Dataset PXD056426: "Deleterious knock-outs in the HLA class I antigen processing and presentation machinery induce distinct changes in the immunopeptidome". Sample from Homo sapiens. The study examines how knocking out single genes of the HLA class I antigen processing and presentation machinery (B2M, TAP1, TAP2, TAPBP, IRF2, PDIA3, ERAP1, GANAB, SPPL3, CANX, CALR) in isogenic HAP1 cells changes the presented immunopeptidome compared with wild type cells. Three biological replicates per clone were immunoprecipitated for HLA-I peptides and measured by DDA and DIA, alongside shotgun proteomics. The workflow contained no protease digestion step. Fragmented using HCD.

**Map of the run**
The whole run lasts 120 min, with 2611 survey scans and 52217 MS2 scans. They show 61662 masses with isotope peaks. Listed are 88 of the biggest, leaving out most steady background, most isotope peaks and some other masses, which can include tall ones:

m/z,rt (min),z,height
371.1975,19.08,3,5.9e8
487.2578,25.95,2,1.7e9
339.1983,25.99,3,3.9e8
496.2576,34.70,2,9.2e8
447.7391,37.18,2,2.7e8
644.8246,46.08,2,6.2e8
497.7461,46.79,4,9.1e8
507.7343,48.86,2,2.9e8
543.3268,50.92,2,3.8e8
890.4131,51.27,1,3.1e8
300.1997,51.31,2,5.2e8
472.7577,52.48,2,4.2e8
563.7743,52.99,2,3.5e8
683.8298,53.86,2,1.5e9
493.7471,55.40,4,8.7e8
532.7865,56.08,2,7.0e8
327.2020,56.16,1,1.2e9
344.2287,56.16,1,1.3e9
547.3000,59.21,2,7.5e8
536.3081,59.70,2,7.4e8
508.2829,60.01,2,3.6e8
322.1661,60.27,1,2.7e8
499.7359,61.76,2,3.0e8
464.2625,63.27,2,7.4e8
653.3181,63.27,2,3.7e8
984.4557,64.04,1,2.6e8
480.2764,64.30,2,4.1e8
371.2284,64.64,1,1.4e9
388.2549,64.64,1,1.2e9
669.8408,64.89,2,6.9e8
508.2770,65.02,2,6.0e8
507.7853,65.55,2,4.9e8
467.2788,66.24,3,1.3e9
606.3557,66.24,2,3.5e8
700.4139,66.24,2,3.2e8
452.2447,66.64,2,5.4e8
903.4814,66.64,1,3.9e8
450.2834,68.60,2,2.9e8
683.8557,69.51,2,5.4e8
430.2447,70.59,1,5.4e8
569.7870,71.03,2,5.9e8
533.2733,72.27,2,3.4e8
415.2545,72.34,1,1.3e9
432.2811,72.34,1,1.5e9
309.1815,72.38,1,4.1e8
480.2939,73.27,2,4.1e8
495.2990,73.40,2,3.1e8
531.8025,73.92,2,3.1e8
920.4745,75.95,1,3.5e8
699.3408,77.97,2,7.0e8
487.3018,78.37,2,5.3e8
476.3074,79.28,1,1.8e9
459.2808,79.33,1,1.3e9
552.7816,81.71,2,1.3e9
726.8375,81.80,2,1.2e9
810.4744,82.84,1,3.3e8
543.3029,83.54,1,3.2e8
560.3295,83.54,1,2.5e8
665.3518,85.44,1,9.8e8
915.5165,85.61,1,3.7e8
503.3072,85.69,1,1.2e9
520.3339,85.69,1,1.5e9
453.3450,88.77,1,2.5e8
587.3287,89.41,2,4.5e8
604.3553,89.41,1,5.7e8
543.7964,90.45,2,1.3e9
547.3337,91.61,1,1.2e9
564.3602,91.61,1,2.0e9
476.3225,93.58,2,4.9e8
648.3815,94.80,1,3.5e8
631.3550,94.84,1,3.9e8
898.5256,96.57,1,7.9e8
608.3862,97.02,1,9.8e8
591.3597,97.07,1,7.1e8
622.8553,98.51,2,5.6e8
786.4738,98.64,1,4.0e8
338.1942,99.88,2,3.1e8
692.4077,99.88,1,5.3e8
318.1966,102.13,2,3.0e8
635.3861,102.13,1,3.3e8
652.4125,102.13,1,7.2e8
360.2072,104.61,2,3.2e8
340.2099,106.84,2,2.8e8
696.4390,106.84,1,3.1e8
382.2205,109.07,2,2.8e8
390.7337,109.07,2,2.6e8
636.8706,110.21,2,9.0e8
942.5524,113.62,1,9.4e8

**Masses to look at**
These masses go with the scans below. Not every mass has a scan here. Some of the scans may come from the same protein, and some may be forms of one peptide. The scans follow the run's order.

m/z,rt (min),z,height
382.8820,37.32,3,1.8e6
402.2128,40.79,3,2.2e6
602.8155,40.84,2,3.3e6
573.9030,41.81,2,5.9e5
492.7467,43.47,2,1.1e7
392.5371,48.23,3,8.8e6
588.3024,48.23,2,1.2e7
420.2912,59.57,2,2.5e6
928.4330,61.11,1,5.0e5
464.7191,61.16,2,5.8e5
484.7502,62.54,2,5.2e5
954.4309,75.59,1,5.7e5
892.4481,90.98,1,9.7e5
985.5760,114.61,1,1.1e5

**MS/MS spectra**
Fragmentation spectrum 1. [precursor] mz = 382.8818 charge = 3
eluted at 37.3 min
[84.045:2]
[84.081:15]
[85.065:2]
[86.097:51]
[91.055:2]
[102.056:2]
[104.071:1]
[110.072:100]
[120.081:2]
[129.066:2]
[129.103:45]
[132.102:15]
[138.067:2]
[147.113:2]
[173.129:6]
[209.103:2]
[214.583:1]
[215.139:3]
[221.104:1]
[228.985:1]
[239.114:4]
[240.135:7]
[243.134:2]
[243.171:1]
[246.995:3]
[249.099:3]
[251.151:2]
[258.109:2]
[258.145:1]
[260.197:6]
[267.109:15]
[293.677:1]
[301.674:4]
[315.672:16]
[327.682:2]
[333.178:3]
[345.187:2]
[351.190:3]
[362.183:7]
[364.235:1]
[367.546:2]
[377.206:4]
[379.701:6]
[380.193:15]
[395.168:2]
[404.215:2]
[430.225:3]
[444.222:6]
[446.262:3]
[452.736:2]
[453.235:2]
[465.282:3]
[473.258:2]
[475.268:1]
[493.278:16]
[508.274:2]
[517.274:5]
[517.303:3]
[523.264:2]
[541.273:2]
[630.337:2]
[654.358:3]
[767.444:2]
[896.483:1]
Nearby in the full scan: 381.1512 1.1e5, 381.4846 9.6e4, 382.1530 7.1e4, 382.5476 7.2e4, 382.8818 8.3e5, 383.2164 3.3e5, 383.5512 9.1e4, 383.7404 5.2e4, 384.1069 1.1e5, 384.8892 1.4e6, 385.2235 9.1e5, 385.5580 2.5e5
Best hit: HEIIHAGEKL (high, 99%)
From: Zinc finger protein 254 (ZNF254, O75437)
Peak labels:
[84.045:2] imm(E-H2O)
[84.081:15] imm(K-NH3)
[85.065:2] ?
[86.097:51] imm(L/I)
[91.055:2] ?
[102.056:2] imm(E)
[104.071:1] ?
[110.072:100] imm(H)
[120.081:2] ?
[129.066:2] internal AG
[129.103:45] ?
[132.102:15] y1+
[138.067:2] ?
[147.113:2] ?
[173.129:6] ?
[209.103:2] internal HA
[214.583:1] ?
[215.139:3] internal EI-CO
[221.104:1] ?
[228.985:1] ?
[239.114:4] a2+
[240.135:7] internal EK-H2O
[243.134:2] internal EI
[243.171:1] y2-NH3+
[246.995:3] ?
[249.099:3] b2-H2O+
[251.151:2] internal IH
[258.109:2] internal AGE
[258.145:1] internal EK
[260.197:6] y2+
[267.109:15] b2+
[293.677:1] ?
[301.674:4] ?
[315.672:16] b5++
[327.682:2] y6++
[333.178:3] ?
[345.187:2] ?
[351.190:3] b6++
[362.183:7] b3-H2O+
[364.235:1] internal IIH
[367.546:2] ?
[377.206:4] precursor-NH3+++
[379.701:6] b7++
[380.193:15] b3+
[395.168:2] internal HAGE
[404.215:2] ?
[430.225:3] ?
[444.222:6] b8++
[446.262:3] y4+
[452.736:2] ?
[453.235:2] ?
[465.282:3] a4+
[473.258:2] ?
[475.268:1] b4-H2O+
[493.278:16] b4+
[508.274:2] b9++
[517.274:5] ?
[517.303:3] y5+
[523.264:2] ?
[541.273:2] ?
[630.337:2] b5+
[654.358:3] y6+
[767.444:2] y7+
[896.483:1] ?

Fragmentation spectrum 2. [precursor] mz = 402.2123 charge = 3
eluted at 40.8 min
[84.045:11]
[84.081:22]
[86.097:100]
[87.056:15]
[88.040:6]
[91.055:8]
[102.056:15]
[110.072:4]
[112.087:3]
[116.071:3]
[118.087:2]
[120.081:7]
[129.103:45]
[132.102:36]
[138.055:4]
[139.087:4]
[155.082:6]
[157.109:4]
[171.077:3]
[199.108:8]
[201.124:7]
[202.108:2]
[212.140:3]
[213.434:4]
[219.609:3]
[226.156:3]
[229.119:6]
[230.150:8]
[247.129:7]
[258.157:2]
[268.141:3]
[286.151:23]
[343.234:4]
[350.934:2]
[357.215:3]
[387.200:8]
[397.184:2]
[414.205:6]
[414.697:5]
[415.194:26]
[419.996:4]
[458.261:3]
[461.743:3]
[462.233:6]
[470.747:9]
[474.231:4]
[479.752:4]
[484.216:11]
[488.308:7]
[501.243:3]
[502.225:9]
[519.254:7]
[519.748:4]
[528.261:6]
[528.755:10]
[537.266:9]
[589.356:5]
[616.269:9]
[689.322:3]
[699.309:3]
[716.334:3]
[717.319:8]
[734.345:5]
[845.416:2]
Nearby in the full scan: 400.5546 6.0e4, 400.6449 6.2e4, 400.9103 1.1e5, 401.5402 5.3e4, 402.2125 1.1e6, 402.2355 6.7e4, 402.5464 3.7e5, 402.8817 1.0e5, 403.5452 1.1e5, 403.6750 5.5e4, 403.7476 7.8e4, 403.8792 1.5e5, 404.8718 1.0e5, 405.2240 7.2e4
Best hit: REESNTKIDL (high, 99%)
From: Vigilin (HDLBP, Q00341)
Peak labels:
[84.045:11] imm(E-H2O)
[84.081:22] imm(K-NH3)
[86.097:100] imm(L/I)
[87.056:15] imm(N)
[88.040:6] imm(D)
[91.055:8] ?
[102.056:15] imm(E)
[110.072:4] ?
[112.087:3] imm(R-NH3)
[116.071:3] ?
[118.087:2] ?
[120.081:7] ?
[129.103:45] ?
[132.102:36] y1+
[138.055:4] ?
[139.087:4] ?
[155.082:6] ?
[157.109:4] ?
[171.077:3] ?
[199.108:8] ?
[201.124:7] ?
[202.108:2] ?
[212.140:3] internal TK-H2O
[213.434:4] ?
[219.609:3] ?
[226.156:3] ?
[229.119:6] y2-H2O+
[230.150:8] internal TK
[247.129:7] y2+
[258.157:2] a2+
[268.141:3] b2-H2O+
[286.151:23] b2+
[343.234:4] internal TKI
[350.934:2] ?
[357.215:3] internal KID
[387.200:8] a3+
[397.184:2] b3-H2O+
[414.205:6] b7-H2O++
[414.697:5] b7-NH3++
[415.194:26] b3+
[419.996:4] ?
[458.261:3] internal TKID
[461.743:3] ?
[462.233:6] ?
[470.747:9] b8-H2O++
[474.231:4] a4+
[479.752:4] b8++
[484.216:11] b4-H2O+
[488.308:7] y4+
[501.243:3] ?
[502.225:9] b4+
[519.254:7] ?
[519.748:4] ?
[528.261:6] b9-H2O++
[528.755:10] b9-NH3++
[537.266:9] b9++
[589.356:5] y5+
[616.269:9] b5+
[689.322:3] a6+
[699.309:3] b6-H2O+
[716.334:3] ?
[717.319:8] b6+
[734.345:5] ?
[845.416:2] b7+

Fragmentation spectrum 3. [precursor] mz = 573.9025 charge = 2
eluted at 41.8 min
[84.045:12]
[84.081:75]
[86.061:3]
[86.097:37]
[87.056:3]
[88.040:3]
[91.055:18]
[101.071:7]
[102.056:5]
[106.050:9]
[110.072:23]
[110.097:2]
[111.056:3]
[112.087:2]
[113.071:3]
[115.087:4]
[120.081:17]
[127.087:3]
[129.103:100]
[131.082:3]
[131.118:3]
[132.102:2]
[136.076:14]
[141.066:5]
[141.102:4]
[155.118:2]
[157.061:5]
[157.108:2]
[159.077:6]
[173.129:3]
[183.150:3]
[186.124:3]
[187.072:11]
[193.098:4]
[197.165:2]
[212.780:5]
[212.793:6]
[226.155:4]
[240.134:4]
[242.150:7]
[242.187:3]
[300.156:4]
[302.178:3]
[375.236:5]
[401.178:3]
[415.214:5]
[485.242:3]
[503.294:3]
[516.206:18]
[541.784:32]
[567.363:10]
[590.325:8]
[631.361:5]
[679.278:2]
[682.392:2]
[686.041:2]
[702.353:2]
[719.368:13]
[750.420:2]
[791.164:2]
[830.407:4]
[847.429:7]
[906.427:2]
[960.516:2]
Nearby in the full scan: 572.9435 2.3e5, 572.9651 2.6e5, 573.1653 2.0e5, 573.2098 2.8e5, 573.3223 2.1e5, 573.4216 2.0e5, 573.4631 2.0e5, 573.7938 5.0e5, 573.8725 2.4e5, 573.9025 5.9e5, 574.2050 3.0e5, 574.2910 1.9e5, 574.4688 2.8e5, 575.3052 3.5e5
Best hit: not identified

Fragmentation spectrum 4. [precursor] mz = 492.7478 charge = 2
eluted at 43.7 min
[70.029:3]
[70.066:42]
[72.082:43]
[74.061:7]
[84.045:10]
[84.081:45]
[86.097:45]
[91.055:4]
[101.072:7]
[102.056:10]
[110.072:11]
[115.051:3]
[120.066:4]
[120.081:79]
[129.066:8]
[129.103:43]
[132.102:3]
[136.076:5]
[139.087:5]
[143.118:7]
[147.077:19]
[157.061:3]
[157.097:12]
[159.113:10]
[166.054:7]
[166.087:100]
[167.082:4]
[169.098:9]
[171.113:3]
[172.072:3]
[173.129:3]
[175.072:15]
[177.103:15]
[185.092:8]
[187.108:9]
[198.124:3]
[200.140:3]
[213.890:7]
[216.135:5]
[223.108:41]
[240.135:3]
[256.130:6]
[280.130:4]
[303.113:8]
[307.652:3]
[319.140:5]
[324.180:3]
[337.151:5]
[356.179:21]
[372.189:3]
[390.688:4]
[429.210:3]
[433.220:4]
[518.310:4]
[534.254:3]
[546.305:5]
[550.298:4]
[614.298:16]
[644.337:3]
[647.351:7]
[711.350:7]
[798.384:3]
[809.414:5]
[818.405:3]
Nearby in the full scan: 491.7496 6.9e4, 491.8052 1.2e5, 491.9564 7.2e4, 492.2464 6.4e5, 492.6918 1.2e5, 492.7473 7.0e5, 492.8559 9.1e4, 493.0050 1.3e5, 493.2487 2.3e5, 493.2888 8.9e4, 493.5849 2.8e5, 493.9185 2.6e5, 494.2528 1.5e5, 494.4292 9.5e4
Best hit: VSSPPTLHM[Oxidation] (high, 98%)
From: MAX gene-associated protein (MGA, Q8IWI9)
Peak labels:
[70.029:3] ?
[70.066:42] imm(P)
[72.082:43] imm(V)
[74.061:7] imm(T)
[84.045:10] ?
[84.081:45] ?
[86.097:45] imm(L/I)
[91.055:4] ?
[101.072:7] ?
[102.056:10] y1-CH4SO+
[110.072:11] imm(H)
[115.051:3] ?
[120.066:4] ?
[120.081:79] ?
[129.066:8] ?
[129.103:43] ?
[132.102:3] ?
[136.076:5] ?
[139.087:5] ?
[143.118:7] ?
[147.077:19] ?
[157.061:3] ?
[157.097:12] ?
[159.113:10] a2+
[166.054:7] y1+
[166.087:100] ?
[167.082:4] ?
[169.098:9] b2-H2O+
[171.113:3] ?
[172.072:3] ?
[173.129:3] ?
[175.072:15] ?
[177.103:15] ?
[185.092:8] ?
[187.108:9] b2+
[198.124:3] ?
[200.140:3] ?
[213.890:7] ?
[216.135:5] ?
[223.108:41] ?
[240.135:3] ?
[256.130:6] b3-H2O+
[280.130:4] ?
[303.113:8] y2+
[307.652:3] y5++
[319.140:5] ?
[324.180:3] y6-CH4SO++
[337.151:5] ?
[356.179:21] y6++
[372.189:3] ?
[390.688:4] y7-H2O++
[429.210:3] ?
[433.220:4] ?
[518.310:4] ?
[534.254:3] ?
[546.305:5] internal PPTLH
[550.298:4] y5-CH4SO+
[614.298:16] y5+
[644.337:3] ?
[647.351:7] y6-CH4SO+
[711.350:7] y6+
[798.384:3] y7+
[809.414:5] ?
[818.405:3] ?

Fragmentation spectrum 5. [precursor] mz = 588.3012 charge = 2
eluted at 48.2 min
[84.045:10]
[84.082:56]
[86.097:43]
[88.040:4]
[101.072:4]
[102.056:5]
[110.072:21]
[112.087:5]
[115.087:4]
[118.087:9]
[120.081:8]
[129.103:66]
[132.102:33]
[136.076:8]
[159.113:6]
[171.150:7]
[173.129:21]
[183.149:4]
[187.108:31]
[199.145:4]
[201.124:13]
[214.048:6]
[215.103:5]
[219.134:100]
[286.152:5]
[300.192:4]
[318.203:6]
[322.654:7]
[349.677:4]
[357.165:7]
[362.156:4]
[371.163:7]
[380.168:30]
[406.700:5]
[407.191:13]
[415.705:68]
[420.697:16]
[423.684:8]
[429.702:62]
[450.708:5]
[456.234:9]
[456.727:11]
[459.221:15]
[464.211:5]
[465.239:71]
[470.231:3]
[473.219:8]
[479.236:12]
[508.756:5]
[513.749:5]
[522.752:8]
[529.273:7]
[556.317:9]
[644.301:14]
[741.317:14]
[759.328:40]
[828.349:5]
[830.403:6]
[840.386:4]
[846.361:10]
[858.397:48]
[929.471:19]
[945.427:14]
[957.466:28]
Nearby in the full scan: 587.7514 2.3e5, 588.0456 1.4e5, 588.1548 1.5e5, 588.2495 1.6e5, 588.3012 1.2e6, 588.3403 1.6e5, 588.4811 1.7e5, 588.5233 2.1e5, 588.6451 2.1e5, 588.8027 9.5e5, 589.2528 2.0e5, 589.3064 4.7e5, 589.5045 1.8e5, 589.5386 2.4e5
Best hit: REKDDDVVSL (high, 99%)
From: Neuroepithelial cell-transforming gene 1 protein (NET1, Q7Z628)
Peak labels:
[84.045:10] imm(E-H2O)
[84.082:56] imm(K-NH3)
[86.097:43] imm(L/I)
[88.040:4] imm(D)
[101.072:4] ?
[102.056:5] imm(E)
[110.072:21] ?
[112.087:5] imm(R-NH3)
[115.087:4] ?
[118.087:9] ?
[120.081:8] ?
[129.103:66] ?
[132.102:33] y1+
[136.076:8] ?
[159.113:6] internal VS-CO
[171.150:7] internal VV-CO
[173.129:21] ?
[183.149:4] ?
[187.108:31] internal VS
[199.145:4] internal VV
[201.124:13] y2-H2O+
[214.048:6] ?
[215.103:5] internal DV
[219.134:100] y2+
[286.152:5] b2+
[300.192:4] y3-H2O+
[318.203:6] y3+
[322.654:7] b5++
[349.677:4] ?
[357.165:7] ?
[362.156:4] ?
[371.163:7] b6-H2O++
[380.168:30] b6++
[406.700:5] ?
[407.191:13] ?
[415.705:68] ?
[420.697:16] b7-H2O++
[423.684:8] ?
[429.702:62] b7++
[450.708:5] ?
[456.234:9] ?
[456.727:11] ?
[459.221:15] ?
[464.211:5] ?
[465.239:71] ?
[470.231:3] b8-H2O++
[473.219:8] ?
[479.236:12] b8++
[508.756:5] ?
[513.749:5] b9-H2O++
[522.752:8] b9++
[529.273:7] b4+
[556.317:9] ?
[644.301:14] b5+
[741.317:14] b6-H2O+
[759.328:40] b6+
[828.349:5] ?
[830.403:6] a7+
[840.386:4] b7-H2O+
[846.361:10] ?
[858.397:48] b7+
[929.471:19] a8+
[945.427:14] ?
[957.466:28] b8+

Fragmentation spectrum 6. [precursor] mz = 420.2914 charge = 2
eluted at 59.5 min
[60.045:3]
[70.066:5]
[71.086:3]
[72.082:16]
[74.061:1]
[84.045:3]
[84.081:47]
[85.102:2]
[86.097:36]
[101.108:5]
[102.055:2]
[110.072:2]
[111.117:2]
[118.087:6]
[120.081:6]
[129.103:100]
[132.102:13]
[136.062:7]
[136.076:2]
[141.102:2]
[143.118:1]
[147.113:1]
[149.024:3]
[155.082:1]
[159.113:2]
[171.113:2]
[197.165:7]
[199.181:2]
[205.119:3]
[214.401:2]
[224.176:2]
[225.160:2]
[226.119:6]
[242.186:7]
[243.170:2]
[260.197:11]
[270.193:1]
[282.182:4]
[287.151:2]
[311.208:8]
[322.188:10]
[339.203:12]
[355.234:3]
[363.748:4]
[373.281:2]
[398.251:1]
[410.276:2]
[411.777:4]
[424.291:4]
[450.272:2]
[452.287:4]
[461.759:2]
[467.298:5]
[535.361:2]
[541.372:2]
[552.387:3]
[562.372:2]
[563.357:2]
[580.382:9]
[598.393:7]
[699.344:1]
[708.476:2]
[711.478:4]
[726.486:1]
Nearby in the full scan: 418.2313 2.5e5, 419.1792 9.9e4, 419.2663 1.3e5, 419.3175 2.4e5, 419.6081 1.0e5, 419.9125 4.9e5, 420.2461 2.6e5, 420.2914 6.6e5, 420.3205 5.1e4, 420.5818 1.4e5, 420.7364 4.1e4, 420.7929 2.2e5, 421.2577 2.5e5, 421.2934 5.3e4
Best hit: KLGPALKL (low, 55%); KLGPALKI (very low, 35%); KLGPAIKL (very low, 5%)
Mass alone cannot separate the I and L versions.
From: Sex comb on midleg-like protein 2 (SCML2, Q9UQR0) (or a close relative)
Peak labels (top candidate):
[60.045:3] ?
[70.066:5] imm(P)
[71.086:3] ?
[72.082:16] ?
[74.061:1] ?
[84.045:3] ?
[84.081:47] imm(K-NH3)
[85.102:2] ?
[86.097:36] imm(L/I)
[101.108:5] a1+
[102.055:2] ?
[110.072:2] ?
[111.117:2] ?
[118.087:6] ?
[120.081:6] ?
[129.103:100] ?
[132.102:13] y1+
[136.062:7] ?
[136.076:2] ?
[141.102:2] ?
[143.118:1] ?
[147.113:1] ?
[149.024:3] ?
[155.082:1] ?
[159.113:2] ?
[171.113:2] ?
[197.165:7] ?
[199.181:2] ?
[205.119:3] ?
[214.401:2] ?
[224.176:2] b2-H2O+
[225.160:2] b2-NH3+
[226.119:6] internal GPA
[242.186:7] b2+
[243.170:2] y2-NH3+
[260.197:11] y2+
[270.193:1] ?
[282.182:4] b3-NH3+
[287.151:2] ?
[311.208:8] ?
[322.188:10] ?
[339.203:12] internal LGPA
[355.234:3] ?
[363.748:4] ?
[373.281:2] y3+
[398.251:1] ?
[410.276:2] internal PALK
[411.777:4] precursor-NH3++
[424.291:4] ?
[450.272:2] b5-NH3+
[452.287:4] ?
[461.759:2] ?
[467.298:5] b5+
[535.361:2] ?
[541.372:2] y5+
[552.387:3] a6+
[562.372:2] b6-H2O+
[563.357:2] b6-NH3+
[580.382:9] b6+
[598.393:7] y6+
[699.344:1] ?
[708.476:2] b7+
[711.478:4] y7+
[726.486:1] ?

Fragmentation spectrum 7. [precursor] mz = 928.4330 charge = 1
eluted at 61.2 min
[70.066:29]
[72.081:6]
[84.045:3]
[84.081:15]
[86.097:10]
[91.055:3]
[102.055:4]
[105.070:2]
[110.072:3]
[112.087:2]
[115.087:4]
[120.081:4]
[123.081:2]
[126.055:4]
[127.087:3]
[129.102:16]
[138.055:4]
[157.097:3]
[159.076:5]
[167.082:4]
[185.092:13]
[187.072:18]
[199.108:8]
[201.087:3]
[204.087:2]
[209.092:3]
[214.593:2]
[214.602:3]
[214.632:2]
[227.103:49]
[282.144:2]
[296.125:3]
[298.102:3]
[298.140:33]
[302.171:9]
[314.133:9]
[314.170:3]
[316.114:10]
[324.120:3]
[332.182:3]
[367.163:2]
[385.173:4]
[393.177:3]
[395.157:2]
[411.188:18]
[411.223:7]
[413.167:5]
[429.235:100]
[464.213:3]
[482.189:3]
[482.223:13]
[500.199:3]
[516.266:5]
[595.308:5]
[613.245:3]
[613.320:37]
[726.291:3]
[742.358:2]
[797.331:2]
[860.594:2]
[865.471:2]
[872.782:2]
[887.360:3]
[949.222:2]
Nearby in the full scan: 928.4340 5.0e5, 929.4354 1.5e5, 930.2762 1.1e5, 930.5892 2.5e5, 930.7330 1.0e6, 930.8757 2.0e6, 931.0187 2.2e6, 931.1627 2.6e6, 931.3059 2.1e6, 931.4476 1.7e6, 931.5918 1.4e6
Best hit: GEEPSPEAL (high, 99%)
From: Serine/threonine-protein kinase SIK3 (SIK3, Q9Y2K2)
Peak labels:
[70.066:29] imm(P)
[72.081:6] ?
[84.045:3] imm(E-H2O)
[84.081:15] ?
[86.097:10] imm(L/I)
[91.055:3] ?
[102.055:4] imm(E)
[105.070:2] ?
[110.072:3] ?
[112.087:2] ?
[115.087:4] ?
[120.081:4] ?
[123.081:2] ?
[126.055:4] ?
[127.087:3] ?
[129.102:16] ?
[138.055:4] ?
[157.097:3] internal PS-CO
[159.076:5] a2+
[167.082:4] internal PS-H2O
[185.092:13] internal PS
[187.072:18] b2+
[199.108:8] internal EP-CO
[201.087:3] internal EA
[204.087:2] ?
[209.092:3] internal EP-H2O
[214.593:2] ?
[214.602:3] ?
[214.632:2] ?
[227.103:49] internal EP
[282.144:2] internal PSP
[296.125:3] internal EPS-H2O
[298.102:3] ?
[298.140:33] internal PEA
[302.171:9] ?
[314.133:9] internal EPS
[314.170:3] y3-H2O+
[316.114:10] b3+
[324.120:3] ?
[332.182:3] y3+
[367.163:2] ?
[385.173:4] a4+
[393.177:3] ?
[395.157:2] b4-H2O+
[411.188:18] internal EPSP
[411.223:7] y4-H2O+
[413.167:5] b4+
[429.235:100] y4+
[464.213:3] ?
[482.189:3] b5-H2O+
[482.223:13] internal PSPEA
[500.199:3] b5+
[516.266:5] y5+
[595.308:5] y6-H2O+
[613.245:3] ?
[613.320:37] y6+
[726.291:3] b7+
[742.358:2] y7+
[797.331:2] b8+
[860.594:2] ?
[865.471:2] ?
[872.782:2] ?
[887.360:3] ?
[949.222:2] ?

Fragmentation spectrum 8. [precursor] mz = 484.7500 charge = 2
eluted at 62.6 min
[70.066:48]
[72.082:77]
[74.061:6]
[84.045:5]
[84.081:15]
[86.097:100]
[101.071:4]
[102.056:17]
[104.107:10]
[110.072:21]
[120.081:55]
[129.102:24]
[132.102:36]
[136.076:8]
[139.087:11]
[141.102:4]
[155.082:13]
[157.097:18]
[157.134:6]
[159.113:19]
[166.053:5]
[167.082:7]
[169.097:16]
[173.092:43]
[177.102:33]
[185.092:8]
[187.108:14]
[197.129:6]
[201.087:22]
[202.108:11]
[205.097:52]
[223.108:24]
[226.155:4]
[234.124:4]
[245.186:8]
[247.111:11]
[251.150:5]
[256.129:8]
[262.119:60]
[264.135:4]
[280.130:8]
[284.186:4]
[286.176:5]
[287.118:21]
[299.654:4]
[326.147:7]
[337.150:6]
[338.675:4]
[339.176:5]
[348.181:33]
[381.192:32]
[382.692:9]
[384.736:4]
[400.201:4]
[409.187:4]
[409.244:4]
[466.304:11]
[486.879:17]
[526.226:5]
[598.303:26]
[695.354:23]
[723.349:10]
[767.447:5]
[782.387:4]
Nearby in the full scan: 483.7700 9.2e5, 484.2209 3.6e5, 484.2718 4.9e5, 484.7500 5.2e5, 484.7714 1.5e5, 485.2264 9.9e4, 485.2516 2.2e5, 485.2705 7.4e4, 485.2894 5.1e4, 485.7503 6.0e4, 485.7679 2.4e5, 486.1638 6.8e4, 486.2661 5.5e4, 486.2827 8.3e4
Compared with scan 4, this peptide measures about 16.00 Da lighter. Recurring here: scan 4's b2+. Moved by the same mass, divided by the ion's charge: that scan's y2+ to 287.12, y5+ to 598.30, y5++ to 299.65, y6+ to 695.35, y6++ to 348.18.
Best hit: VSSPPTLHM (fairly high, 95%)
From: MAX gene-associated protein (MGA, Q8IWI9)
Peak labels:
[70.066:48] imm(P)
[72.082:77] imm(V)
[74.061:6] imm(T)
[84.045:5] ?
[84.081:15] ?
[86.097:100] imm(L/I)
[101.071:4] ?
[102.056:17] ?
[104.107:10] ?
[110.072:21] imm(H)
[120.081:55] ?
[129.102:24] ?
[132.102:36] ?
[136.076:8] ?
[139.087:11] ?
[141.102:4] ?
[155.082:13] ?
[157.097:18] ?
[157.134:6] ?
[159.113:19] a2+
[166.053:5] ?
[167.082:7] ?
[169.097:16] b2-H2O+
[173.092:43] ?
[177.102:33] ?
[185.092:8] ?
[187.108:14] b2+
[197.129:6] ?
[201.087:22] ?
[202.108:11] ?
[205.097:52] ?
[223.108:24] ?
[226.155:4] ?
[234.124:4] ?
[245.186:8] ?
[247.111:11] ?
[251.150:5] ?
[256.129:8] b3-H2O+
[262.119:60] ?
[264.135:4] ?
[280.130:8] ?
[284.186:4] ?
[286.176:5] ?
[287.118:21] y2+
[299.654:4] y5++
[326.147:7] ?
[337.150:6] ?
[338.675:4] ?
[339.176:5] y6-H2O++
[348.181:33] y6++
[381.192:32] ?
[382.692:9] y7-H2O++
[384.736:4] ?
[400.201:4] y3+
[409.187:4] ?
[409.244:4] internal PPTL
[466.304:11] ?
[486.879:17] ?
[526.226:5] ?
[598.303:26] y5+
[695.354:23] y6+
[723.349:10] ?
[767.447:5] ?
[782.387:4] y7+

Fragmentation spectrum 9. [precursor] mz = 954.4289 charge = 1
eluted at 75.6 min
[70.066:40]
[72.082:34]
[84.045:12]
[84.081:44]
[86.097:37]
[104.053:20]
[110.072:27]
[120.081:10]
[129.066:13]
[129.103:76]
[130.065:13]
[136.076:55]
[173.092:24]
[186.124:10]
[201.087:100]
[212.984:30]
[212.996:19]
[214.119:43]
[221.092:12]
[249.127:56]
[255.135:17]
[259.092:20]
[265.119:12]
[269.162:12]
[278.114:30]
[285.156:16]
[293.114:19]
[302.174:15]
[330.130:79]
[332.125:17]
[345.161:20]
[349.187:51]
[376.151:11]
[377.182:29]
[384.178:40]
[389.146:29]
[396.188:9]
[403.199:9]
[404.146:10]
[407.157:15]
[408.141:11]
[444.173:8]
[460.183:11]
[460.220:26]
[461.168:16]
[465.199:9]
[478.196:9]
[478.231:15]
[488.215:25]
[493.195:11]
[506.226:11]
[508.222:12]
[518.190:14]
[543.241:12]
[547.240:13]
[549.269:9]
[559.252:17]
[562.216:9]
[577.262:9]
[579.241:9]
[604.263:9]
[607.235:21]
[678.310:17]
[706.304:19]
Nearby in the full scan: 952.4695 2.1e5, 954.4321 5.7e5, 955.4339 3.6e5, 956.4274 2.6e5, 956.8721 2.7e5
Best hit: AEEYGGVMV (high, 98%)
From: Vigilin (HDLBP, Q00341)
Peak labels:
[70.066:40] ?
[72.082:34] imm(V)
[84.045:12] imm(E-H2O)
[84.081:44] ?
[86.097:37] ?
[104.053:20] imm(M)
[110.072:27] ?
[120.081:10] ?
[129.066:13] ?
[129.103:76] ?
[130.065:13] ?
[136.076:55] imm(Y)
[173.092:24] a2+
[186.124:10] ?
[201.087:100] b2+
[212.984:30] ?
[212.996:19] ?
[214.119:43] internal GGV
[221.092:12] ?
[249.127:56] y2+
[255.135:17] ?
[259.092:20] ?
[265.119:12] ?
[269.162:12] ?
[278.114:30] internal YGG
[285.156:16] ?
[293.114:19] ?
[302.174:15] ?
[330.130:79] b3+
[332.125:17] ?
[345.161:20] internal GGVM
[349.187:51] ?
[376.151:11] ?
[377.182:29] internal YGGV
[384.178:40] ?
[389.146:29] ?
[396.188:9] ?
[403.199:9] ?
[404.146:10] ?
[407.157:15] internal EYGG
[408.141:11] ?
[444.173:8] ?
[460.183:11] ?
[460.220:26] ?
[461.168:16] ?
[465.199:9] a4+
[478.196:9] ?
[478.231:15] ?
[488.215:25] ?
[493.195:11] b4+
[506.226:11] ?
[508.222:12] ?
[518.190:14] ?
[543.241:12] ?
[547.240:13] ?
[549.269:9] ?
[559.252:17] ?
[562.216:9] ?
[577.262:9] ?
[579.241:9] a6+
[604.263:9] ?
[607.235:21] b6+
[678.310:17] a7+
[706.304:19] b7+

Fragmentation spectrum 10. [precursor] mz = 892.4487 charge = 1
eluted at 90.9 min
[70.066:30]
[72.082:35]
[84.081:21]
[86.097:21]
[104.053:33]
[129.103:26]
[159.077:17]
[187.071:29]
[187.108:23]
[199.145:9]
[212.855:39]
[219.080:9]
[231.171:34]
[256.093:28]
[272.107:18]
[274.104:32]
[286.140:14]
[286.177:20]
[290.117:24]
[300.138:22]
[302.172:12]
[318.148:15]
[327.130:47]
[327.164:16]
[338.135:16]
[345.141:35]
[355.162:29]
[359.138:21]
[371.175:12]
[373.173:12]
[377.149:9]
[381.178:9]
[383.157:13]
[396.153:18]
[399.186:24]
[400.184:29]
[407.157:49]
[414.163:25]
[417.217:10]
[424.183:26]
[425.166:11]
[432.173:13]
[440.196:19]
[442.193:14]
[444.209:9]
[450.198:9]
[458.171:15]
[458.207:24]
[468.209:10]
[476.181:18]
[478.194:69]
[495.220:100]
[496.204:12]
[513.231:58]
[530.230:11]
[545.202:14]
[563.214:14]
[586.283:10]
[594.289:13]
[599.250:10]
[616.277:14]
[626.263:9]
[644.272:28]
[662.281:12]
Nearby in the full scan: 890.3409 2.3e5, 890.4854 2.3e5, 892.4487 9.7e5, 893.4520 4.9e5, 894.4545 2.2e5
Best hit: GESAMSVVL (high, 99%)
From: Sec1 family domain-containing protein 2 (SCFD2, Q8WU76)
Peak labels:
[70.066:30] ?
[72.082:35] imm(V)
[84.081:21] ?
[86.097:21] imm(L/I)
[104.053:33] imm(M)
[129.103:26] ?
[159.077:17] a2+
[187.071:29] b2+
[187.108:23] ?
[199.145:9] ?
[212.855:39] ?
[219.080:9] ?
[231.171:34] y2+
[256.093:28] ?
[272.107:18] internal SAM-H2O
[274.104:32] b3+
[286.140:14] ?
[286.177:20] internal SVV
[290.117:24] internal SAM
[300.138:22] internal MSV-H2O
[302.172:12] ?
[318.148:15] internal MSV
[327.130:47] b4-H2O+
[327.164:16] ?
[338.135:16] ?
[345.141:35] b4+
[355.162:29] ?
[359.138:21] ?
[371.175:12] ?
[373.173:12] ?
[377.149:9] internal SAMS
[381.178:9] ?
[383.157:13] ?
[396.153:18] ?
[399.186:24] ?
[400.184:29] ?
[407.157:49] ?
[414.163:25] ?
[417.217:10] internal MSVV
[424.183:26] ?
[425.166:11] ?
[432.173:13] ?
[440.196:19] ?
[442.193:14] ?
[444.209:9] ?
[450.198:9] ?
[458.171:15] b5-H2O+
[458.207:24] ?
[468.209:10] ?
[476.181:18] b5+
[478.194:69] ?
[495.220:100] ?
[496.204:12] ?
[513.231:58] ?
[530.230:11] ?
[545.202:14] b6-H2O+
[563.214:14] b6+
[586.283:10] ?
[594.289:13] ?
[599.250:10] ?
[616.277:14] ?
[626.263:9] ?
[644.272:28] b7-H2O+
[662.281:12] b7+

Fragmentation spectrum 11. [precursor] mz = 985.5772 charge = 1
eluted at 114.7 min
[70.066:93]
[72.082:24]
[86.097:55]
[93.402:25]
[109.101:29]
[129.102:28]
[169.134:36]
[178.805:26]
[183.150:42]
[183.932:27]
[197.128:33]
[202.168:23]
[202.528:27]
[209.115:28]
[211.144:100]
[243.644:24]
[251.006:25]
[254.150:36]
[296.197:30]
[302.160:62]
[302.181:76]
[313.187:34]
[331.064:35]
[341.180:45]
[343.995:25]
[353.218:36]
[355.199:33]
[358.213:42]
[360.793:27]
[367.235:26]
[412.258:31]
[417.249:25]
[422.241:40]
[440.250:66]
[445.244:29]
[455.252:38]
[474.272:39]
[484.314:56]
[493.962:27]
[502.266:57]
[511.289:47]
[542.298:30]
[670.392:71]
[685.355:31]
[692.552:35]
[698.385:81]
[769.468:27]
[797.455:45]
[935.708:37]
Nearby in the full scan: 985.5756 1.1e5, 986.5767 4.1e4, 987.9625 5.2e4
Best hit: PLFSGPVVAV (high, 99%)
From: MAX gene-associated protein (MGA, Q8IWI9)
Peak labels:
[70.066:93] imm(P)
[72.082:24] imm(V)
[86.097:55] imm(L/I)
[93.402:25] ?
[109.101:29] ?
[129.102:28] ?
[169.134:36] ?
[178.805:26] ?
[183.150:42] a2+
[183.932:27] ?
[197.128:33] ?
[202.168:23] ?
[202.528:27] ?
[209.115:28] ?
[211.144:100] b2+
[243.644:24] ?
[251.006:25] ?
[254.150:36] internal GPV
[296.197:30] internal PVV
[302.160:62] ?
[302.181:76] ?
[313.187:34] ?
[331.064:35] ?
[341.180:45] internal SGPV
[343.995:25] ?
[353.218:36] internal GPVV
[355.199:33] ?
[358.213:42] b3+
[360.793:27] ?
[367.235:26] internal PVVA
[412.258:31] ?
[417.249:25] a4+
[422.241:40] ?
[440.250:66] ?
[445.244:29] b4+
[455.252:38] ?
[474.272:39] a5+
[484.314:56] y5+
[493.962:27] ?
[502.266:57] b5+
[511.289:47] ?
[542.298:30] ?
[670.392:71] a7+
[685.355:31] ?
[692.552:35] ?
[698.385:81] b7+
[769.468:27] ?
[797.455:45] b8+
[935.708:37] ?

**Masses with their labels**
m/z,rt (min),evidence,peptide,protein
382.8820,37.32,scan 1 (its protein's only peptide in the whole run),HEIIHAGEKL,ZNF254 (rests on one peptide)
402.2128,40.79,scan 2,REESNTKIDL,HDLBP
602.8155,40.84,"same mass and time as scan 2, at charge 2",REESNTKIDL,HDLBP
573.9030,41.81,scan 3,unknown,-
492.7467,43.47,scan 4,VSSPPTLHM[Oxidation],MGA
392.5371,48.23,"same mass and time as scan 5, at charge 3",REKDDDVVSL,NET1
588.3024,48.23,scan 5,REKDDDVVSL,NET1
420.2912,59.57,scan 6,KLGPALKL (I or L uncertain),SCML2 (or a close relative)
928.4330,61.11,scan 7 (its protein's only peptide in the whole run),GEEPSPEAL,SIK3 (rests on one peptide)
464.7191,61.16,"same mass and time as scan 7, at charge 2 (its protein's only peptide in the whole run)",GEEPSPEAL,SIK3 (rests on one peptide)
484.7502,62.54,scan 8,VSSPPTLHM,MGA
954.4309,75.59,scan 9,AEEYGGVMV,HDLBP
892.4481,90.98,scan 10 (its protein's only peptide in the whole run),GESAMSVVL,SCFD2 (rests on one peptide)
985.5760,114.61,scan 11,PLFSGPVVAV,MGA

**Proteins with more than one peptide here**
- Scans 2 and 9: 2 peptides of Vigilin (HDLBP, Q00341). These scans cover residues 608-617 and 827-835 of its 1268 residues.
- Scans 4, 8 and 11: 2 peptides of MAX gene-associated protein (MGA, Q8IWI9). These scans cover residues 2610-2619 and 2961-2969 of its 3065 residues.